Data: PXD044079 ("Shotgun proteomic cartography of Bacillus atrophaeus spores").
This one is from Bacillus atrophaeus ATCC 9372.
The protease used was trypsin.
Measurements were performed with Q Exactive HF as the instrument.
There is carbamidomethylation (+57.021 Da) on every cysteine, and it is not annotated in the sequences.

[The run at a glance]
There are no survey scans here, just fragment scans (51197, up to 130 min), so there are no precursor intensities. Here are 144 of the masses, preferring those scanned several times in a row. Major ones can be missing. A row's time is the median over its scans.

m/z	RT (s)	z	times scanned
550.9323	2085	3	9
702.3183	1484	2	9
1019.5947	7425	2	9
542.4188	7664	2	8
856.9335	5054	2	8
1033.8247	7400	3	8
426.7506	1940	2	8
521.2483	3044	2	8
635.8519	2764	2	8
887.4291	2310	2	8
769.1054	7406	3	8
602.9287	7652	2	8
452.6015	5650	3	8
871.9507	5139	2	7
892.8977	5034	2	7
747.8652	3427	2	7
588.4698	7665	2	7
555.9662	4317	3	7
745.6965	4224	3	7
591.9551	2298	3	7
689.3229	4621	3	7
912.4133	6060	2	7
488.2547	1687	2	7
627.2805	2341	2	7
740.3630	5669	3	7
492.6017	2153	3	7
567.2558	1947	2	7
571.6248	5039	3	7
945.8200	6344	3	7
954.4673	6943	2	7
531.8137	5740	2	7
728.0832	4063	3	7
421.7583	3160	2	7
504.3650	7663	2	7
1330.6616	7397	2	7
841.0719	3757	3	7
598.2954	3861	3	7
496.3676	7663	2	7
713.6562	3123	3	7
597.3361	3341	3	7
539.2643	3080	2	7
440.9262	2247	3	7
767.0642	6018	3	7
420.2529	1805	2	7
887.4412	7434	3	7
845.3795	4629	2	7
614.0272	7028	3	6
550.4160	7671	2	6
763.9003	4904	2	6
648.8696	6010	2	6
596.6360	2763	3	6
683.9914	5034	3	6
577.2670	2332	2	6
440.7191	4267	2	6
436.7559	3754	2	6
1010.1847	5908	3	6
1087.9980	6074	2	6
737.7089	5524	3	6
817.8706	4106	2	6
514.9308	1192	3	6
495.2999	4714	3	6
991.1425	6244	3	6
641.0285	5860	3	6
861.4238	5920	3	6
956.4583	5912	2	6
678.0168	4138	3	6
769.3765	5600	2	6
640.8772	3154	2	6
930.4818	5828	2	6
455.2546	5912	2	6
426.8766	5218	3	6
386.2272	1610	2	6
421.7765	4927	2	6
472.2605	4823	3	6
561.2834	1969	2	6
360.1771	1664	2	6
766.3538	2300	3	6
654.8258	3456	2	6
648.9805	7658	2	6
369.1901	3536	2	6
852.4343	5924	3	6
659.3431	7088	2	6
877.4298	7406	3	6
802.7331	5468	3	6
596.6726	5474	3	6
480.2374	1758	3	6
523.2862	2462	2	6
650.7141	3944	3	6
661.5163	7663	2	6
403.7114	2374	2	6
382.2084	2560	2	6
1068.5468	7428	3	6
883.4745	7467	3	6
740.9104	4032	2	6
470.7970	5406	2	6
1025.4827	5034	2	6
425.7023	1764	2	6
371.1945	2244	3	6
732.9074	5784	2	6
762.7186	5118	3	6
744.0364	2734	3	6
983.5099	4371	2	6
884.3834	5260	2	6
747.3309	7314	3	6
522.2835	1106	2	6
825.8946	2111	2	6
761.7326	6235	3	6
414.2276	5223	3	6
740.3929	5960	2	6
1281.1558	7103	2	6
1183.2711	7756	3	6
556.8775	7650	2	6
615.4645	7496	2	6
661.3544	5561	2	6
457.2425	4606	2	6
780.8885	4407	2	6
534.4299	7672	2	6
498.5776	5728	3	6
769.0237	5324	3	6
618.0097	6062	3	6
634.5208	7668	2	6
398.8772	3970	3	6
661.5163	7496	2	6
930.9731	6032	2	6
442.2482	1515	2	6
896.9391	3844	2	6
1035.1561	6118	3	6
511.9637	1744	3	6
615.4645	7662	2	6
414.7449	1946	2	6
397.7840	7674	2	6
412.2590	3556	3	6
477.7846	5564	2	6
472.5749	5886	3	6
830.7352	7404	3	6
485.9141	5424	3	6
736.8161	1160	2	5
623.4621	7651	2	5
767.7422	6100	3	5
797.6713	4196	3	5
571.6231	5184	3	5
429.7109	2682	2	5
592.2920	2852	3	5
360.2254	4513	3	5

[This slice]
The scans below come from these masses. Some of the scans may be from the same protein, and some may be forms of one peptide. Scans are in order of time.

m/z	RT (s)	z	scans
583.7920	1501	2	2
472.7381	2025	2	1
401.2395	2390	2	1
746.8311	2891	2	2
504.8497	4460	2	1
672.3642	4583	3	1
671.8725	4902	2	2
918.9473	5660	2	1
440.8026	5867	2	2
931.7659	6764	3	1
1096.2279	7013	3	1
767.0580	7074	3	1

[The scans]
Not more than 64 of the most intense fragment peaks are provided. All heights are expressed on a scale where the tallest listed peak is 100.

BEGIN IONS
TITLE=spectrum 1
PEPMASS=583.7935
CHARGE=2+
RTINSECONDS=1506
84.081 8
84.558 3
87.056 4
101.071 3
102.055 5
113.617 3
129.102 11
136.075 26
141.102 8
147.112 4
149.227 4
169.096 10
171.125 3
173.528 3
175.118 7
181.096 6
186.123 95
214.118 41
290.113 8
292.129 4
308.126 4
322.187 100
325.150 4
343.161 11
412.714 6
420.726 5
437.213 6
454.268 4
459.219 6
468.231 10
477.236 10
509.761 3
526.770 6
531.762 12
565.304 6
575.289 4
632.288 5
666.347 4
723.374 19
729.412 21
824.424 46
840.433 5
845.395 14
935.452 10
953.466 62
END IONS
Interpretation: NVETGTKDFR - firm
Source protein: Uracil phosphoribosyltransferase (upp, A0ABM5M1W8)
Fragment annotation:
  175.118 y1+
  322.187 y2+
  437.213 y3+
  565.304 y4+
  666.347 y5+
  723.374 y6+
  824.424 y7+
  412.714 y7++
  953.466 y8+
  477.236 y8++
  526.770 y9++
  214.118 b2+
  343.161 b3+
  845.395 b8+
  935.452 y8-H2O+
  468.231 y8-H2O++
  325.150 b3-H2O+
  87.056 a1+
  186.123 a2+
  84.081 imm K-NH3
  102.055 imm E

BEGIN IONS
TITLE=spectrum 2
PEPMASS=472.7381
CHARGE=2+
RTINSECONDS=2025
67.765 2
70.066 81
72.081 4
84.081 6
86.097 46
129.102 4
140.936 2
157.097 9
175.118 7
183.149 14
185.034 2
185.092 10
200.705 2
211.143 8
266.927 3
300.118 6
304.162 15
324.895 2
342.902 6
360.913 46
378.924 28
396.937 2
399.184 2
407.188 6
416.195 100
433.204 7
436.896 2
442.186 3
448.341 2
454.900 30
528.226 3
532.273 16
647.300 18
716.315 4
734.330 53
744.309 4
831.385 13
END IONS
Interpretation: LPSDVEER - firm
Source protein: Uracil phosphoribosyltransferase (upp, A0ABM5M1W8)
Fragment annotation:
  175.118 y1+
  304.162 y2+
  433.204 y3+
  532.273 y4+
  647.300 y5+
  734.330 y6+
  831.385 y7+
  416.195 y7++
  211.143 b2+
  716.315 y6-H2O+
  407.188 y7-H2O++
  183.149 a2+
  157.097 PS-CO internal
  185.092 PS internal
  300.118 PSD internal
  399.184 PSDV internal
  528.226 PSDVE internal
  70.066 imm P
  72.081 imm V
  86.097 imm L/I

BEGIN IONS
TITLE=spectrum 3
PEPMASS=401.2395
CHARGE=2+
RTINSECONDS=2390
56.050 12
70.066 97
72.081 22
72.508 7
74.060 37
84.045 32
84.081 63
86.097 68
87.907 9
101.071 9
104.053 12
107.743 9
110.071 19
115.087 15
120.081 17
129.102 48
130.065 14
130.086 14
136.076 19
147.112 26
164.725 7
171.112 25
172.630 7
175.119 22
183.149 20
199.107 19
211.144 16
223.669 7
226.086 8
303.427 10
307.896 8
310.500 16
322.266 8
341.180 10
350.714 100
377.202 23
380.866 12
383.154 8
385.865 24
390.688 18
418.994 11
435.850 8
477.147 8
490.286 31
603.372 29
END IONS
Interpretation: TPLLTEK - good or TPLITEK - speculative
Mass alone cannot separate the I and L versions.
Source protein: Malonate-semialdehyde dehydrogenase (iolA, A0ABN3ZG03)
Fragment annotation, taking the likeliest candidate:
  147.112 y1+
  377.202 y3+
  490.286 y4+
  603.372 y5+
  350.714 y6++
  199.107 b2+
  129.102 y1-H2O+
  130.086 y1-NH3+
  74.060 a1+
  171.112 a2+
  183.149 PL-CO internal
  211.144 PL internal
  70.066 imm P
  84.045 imm E-H2O
  84.081 imm K-NH3
  86.097 imm L/I

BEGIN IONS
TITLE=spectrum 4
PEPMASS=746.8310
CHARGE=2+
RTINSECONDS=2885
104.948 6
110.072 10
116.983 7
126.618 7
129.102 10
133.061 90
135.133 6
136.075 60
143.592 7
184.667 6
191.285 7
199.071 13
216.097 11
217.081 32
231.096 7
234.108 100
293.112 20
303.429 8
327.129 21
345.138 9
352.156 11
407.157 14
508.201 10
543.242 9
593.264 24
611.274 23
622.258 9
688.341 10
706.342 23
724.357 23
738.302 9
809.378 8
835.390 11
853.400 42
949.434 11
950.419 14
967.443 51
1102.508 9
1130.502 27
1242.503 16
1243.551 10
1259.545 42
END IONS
Interpretation: VDHGTTIENYETN - firm
Source protein: Serine-protein kinase RsbW (rsbW, A0ABN3ZH76)
Fragment annotation:
  133.061 y1+
  234.108 y2+
  352.156 b3+
  611.274 b6+
  724.357 b7+
  853.400 b8+
  967.443 b9+
  1130.502 b10+
  1259.545 b11+
  216.097 y2-H2O+
  217.081 y2-NH3+
  345.138 y3-H2O+
  508.201 y4-H2O+
  593.264 b6-H2O+
  706.342 b7-H2O+
  835.390 b8-H2O+
  949.434 b9-H2O+
  950.419 b9-NH3+
  1102.508 a10+
  231.096 ET internal
  293.112 YE internal
  110.072 imm H
  136.075 imm Y

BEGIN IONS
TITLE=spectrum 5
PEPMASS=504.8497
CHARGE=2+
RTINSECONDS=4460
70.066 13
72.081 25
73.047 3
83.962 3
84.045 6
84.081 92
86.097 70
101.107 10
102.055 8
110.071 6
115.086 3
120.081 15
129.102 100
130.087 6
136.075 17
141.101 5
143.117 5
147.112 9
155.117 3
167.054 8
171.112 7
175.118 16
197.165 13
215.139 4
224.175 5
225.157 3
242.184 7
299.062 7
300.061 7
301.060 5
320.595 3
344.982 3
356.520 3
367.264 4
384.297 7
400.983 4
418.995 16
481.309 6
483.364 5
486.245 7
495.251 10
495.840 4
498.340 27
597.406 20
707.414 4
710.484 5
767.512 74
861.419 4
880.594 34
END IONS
Interpretation: KLGIVPILR - firm
Source protein: Uracil phosphoribosyltransferase (upp, A0ABM5M1W8)
Fragment annotation:
  175.118 y1+
  498.340 y4+
  597.406 y5+
  710.484 y6+
  767.512 y7+
  880.594 y8+
  242.184 b2+
  481.309 y4-NH3+
  224.175 b2-H2O+
  225.157 b2-NH3+
  101.107 a1+
  495.840 p-H2O++
  143.117 LG-CO internal
  171.112 LG internal
  70.066 imm P
  72.081 imm V
  84.081 imm K-NH3
  86.097 imm L/I

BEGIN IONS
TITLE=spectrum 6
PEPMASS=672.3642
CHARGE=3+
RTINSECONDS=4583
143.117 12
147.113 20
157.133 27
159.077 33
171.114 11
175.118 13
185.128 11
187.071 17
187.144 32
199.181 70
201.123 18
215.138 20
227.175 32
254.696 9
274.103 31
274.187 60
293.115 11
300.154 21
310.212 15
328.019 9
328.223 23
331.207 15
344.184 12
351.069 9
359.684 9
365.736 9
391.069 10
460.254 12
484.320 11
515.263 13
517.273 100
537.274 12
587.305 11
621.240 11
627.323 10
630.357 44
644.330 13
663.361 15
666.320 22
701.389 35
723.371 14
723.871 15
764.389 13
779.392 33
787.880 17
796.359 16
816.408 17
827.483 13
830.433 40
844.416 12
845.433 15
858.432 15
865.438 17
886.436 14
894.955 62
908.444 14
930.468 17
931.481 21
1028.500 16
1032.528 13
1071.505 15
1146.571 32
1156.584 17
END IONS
Interpretation: LITLENGKNTTEALGEVGR - firm
Source protein: Malonate-semialdehyde dehydrogenase (iolA, A0ABN3ZG03)
Fragment annotation:
  175.118 y1+
  331.207 y3+
  460.254 y4+
  517.273 y5+
  630.357 y6+
  701.389 y7+
  830.433 y8+
  931.481 y9+
  1032.528 y10+
  1146.571 y11+
  723.371 y14++
  787.880 y15++
  894.955 y17++
  227.175 b2+
  328.223 b3+
  886.436 y17-NH3++
  310.212 b3-H2O+
  199.181 a2+
  143.117 LG-CO internal
  157.133 AL-CO internal
  171.114 LG internal
  185.128 AL internal
  187.071 GE internal
  187.144 IT-CO internal
  215.138 IT internal
  300.154 LGE internal
  723.871 y14++ iso1
Looks chimeric with: SADLMTDKKYTFEVDVR (3+), giving b2+ 159.077, b3+ 274.103, y2+ 274.187, y6+ 764.389, y7+ 865.438, y8+ 1028.500

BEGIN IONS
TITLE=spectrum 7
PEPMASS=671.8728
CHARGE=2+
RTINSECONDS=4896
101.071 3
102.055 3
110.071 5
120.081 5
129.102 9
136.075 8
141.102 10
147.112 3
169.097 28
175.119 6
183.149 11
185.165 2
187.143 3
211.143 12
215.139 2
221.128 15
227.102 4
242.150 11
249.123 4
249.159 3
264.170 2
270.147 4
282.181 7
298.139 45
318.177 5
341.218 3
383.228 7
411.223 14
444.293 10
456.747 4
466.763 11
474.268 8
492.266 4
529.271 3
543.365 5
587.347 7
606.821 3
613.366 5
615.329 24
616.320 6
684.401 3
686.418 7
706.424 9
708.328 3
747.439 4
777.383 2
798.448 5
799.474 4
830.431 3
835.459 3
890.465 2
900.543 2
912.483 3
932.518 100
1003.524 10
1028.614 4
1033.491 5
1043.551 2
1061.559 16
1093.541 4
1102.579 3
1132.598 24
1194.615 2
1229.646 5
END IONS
Interpretation: IPAEPEYVGIVR - firm
Source protein: Serine-protein kinase RsbW (rsbW, A0ABN3ZH76)
Fragment annotation:
  175.119 y1+
  444.293 y4+
  543.365 y5+
  706.424 y6+
  835.459 y7+
  932.518 y8+
  466.763 y8++
  1061.559 y9+
  1132.598 y10+
  1229.646 y11+
  615.329 y11++
  211.143 b2+
  282.181 b3+
  411.223 b4+
  1043.551 y9-H2O+
  606.821 y11-NH3++
  264.170 b3-H2O+
  183.149 a2+
  383.228 a4+
  141.102 PA-CO internal
  169.097 PA internal
  227.102 EP internal
  298.139 PAE internal
  102.055 imm E
  136.075 imm Y

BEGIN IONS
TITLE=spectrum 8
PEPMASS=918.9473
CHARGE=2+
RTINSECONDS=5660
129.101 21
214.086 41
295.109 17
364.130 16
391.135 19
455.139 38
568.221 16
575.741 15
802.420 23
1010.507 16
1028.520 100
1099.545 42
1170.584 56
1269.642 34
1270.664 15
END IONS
Interpretation: FM[Oxidation]CLVAAPEGVEELQK - good
Source protein: Uracil phosphoribosyltransferase (upp, A0ABM5M1W8)
Fragment annotation:
  802.420 y7+
  1028.520 y9+
  1099.545 y10+
  1170.584 y11+
  1269.642 y12+
  295.109 b2+
  455.139 b3+
  568.221 b4+
  129.101 y1-H2O+
  1010.507 y9-H2O+

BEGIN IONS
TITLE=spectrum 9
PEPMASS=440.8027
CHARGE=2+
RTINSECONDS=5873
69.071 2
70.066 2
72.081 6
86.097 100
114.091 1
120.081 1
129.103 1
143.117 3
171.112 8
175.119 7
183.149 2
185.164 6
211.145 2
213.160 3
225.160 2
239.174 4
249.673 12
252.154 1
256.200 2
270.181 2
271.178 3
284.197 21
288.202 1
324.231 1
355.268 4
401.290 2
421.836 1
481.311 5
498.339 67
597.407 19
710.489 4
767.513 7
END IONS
Against scan 5, this peptide measures about 128.09 Da lighter. Shared peaks include that scan's y1+, y4+, y5+, y6+ and y7+.
Interpretation: LGIVPILR - firm
Source protein: Uracil phosphoribosyltransferase (upp, A0ABM5M1W8)
Fragment annotation:
  175.119 y1+
  288.202 y2+
  401.290 y3+
  498.339 y4+
  249.673 y4++
  597.407 y5+
  710.489 y6+
  767.513 y7+
  171.112 b2+
  284.197 b3+
  271.178 y2-NH3+
  481.311 y4-NH3+
  143.117 a2+
  256.200 a3+
  183.149 PI-CO internal
  185.164 IV-CO internal
  211.145 PI internal
  213.160 IV internal
  270.181 GIV internal
  70.066 imm P
  72.081 imm V
  86.097 imm L/I

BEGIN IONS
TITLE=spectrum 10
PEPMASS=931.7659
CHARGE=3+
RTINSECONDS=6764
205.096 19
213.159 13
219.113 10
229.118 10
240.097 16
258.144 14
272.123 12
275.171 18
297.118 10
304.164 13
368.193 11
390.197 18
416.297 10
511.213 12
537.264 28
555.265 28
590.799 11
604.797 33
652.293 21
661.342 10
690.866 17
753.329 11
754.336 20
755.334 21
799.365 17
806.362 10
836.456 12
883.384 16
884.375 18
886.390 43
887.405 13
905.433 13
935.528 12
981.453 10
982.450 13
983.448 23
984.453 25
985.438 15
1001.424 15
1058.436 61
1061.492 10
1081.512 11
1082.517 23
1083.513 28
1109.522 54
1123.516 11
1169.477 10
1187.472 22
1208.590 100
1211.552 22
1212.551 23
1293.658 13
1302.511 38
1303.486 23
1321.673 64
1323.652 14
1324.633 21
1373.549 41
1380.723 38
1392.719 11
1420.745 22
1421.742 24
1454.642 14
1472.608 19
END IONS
Interpretation: FGVYEDRLEVIVADEGDSFDFDQK - firm
Source protein: Serine-protein kinase RsbW (rsbW, A0ABN3ZH76)
Fragment annotation:
  275.171 y2+
  390.197 y3+
  537.264 y4+
  652.293 y5+
  799.365 y6+
  886.390 y7+
  1001.424 y8+
  1058.436 y9+
  1187.472 y10+
  1302.511 y11+
  1373.549 y12+
  1472.608 y13+
  205.096 b2+
  304.164 b3+
  1109.522 b9+
  555.265 b9++
  1208.590 b10+
  604.797 b10++
  1321.673 b11+
  661.342 b11++
  1420.745 b12+
  258.144 y2-NH3+
  1169.477 y10-H2O+
  213.159 VI internal
  229.118 EV internal
  1421.742 b12+ iso1

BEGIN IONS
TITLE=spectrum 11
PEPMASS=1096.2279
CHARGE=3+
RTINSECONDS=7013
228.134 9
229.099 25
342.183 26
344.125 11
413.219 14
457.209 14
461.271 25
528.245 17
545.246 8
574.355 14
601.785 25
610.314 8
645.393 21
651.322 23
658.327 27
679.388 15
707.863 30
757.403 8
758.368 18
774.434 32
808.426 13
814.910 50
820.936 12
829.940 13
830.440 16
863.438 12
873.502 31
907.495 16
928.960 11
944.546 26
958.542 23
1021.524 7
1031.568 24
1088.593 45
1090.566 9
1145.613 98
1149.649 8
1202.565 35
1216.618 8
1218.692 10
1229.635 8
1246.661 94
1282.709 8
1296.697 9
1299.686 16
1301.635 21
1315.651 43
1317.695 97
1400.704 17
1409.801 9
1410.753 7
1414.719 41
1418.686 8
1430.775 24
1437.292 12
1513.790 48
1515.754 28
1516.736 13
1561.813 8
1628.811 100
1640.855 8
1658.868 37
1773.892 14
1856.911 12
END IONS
Interpretation: LPSDVEEREFIVVDPMLATGGSAVEAINSLK - good
Source protein: Uracil phosphoribosyltransferase (upp, A0ABM5M1W8)
Fragment annotation:
  461.271 y4+
  574.355 y5+
  645.393 y6+
  774.434 y7+
  873.502 y8+
  944.546 y9+
  1031.568 y10+
  1088.593 y11+
  1145.613 y12+
  1246.661 y13+
  1317.695 y14+
  1430.775 y15+
  1561.813 y16+
  1658.868 y17+
  829.940 y17++
  1773.892 y18+
  1202.565 b10+
  601.785 b10++
  1315.651 b11+
  658.327 b11++
  1414.719 b12+
  707.863 b12++
  1513.790 b13+
  757.403 b13++
  1628.811 b14+
  814.910 b14++
  863.438 b15++
  1856.911 b16+
  928.960 b16++
  1229.635 y13-NH3+
  1299.686 y14-H2O+
  1640.855 y17-H2O+
  820.936 y17-H2O++
  1090.566 p-NH3+++
  229.099 PM internal
  342.183 PML internal
  344.125 DPM internal
  413.219 PMLA internal
  457.209 DPML internal
  830.440 y17++ iso1
Looks chimeric with: AGVADPVIESLKEAGIEVVLFNKVEPNPPVR (3+), giving b3+ 228.134, b7+ 610.314, y6+ 679.388, y7+ 808.426, y8+ 907.495, y11+ 1296.697

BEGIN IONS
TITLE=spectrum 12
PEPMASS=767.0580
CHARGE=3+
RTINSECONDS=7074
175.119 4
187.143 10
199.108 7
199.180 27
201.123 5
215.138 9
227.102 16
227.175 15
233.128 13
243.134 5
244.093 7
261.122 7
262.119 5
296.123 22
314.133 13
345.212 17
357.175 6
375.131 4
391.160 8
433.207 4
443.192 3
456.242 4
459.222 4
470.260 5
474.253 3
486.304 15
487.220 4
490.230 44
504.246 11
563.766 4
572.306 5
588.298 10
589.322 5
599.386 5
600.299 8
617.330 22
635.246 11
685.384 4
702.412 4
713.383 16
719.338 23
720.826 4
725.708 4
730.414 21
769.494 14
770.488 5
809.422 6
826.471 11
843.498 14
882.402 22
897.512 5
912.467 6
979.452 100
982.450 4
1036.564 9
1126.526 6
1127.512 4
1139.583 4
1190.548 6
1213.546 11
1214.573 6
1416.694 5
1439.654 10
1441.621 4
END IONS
Interpretation: unassigned

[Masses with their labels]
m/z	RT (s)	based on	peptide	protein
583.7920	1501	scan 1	NVETGTKDFR	upp
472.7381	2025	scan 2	LPSDVEER	upp
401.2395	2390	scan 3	TPLLTEK	iolA
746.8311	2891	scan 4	VDHGTTIENYETN	rsbW
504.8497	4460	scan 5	KLGIVPILR	upp
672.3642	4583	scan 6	LITLENGKNTTEALGEVGR	iolA
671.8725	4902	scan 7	IPAEPEYVGIVR	rsbW
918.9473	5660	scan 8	FM[Oxidation]CLVAAPEGVEELQK	upp
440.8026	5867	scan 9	LGIVPILR	upp
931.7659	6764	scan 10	FGVYEDRLEVIVADEGDSFDFDQK	rsbW
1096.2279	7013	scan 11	LPSDVEEREFIVVDPMLATGGSAVEAINSLK	upp
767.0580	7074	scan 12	no label	-

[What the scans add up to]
- Scans 1, 2, 5, 8, 9 and 11: 6 peptides of Uracil phosphoribosyltransferase (upp, A0ABM5M1W8). These scans cover residues 21-30, 71-79, 118-148 and 157-172 of its 209 residues.
- Scans 3 and 6: 2 peptides of Malonate-semialdehyde dehydrogenase (iolA, A0ABN3ZG03). These scans cover residues 89-107 and 181-187 of its 487 residues.
- Scans 4, 7 and 10: 3 peptides of Serine-protein kinase RsbW (rsbW, A0ABN3ZH76). These scans cover residues 12-23, 71-94 and 148-160 of its 160 residues.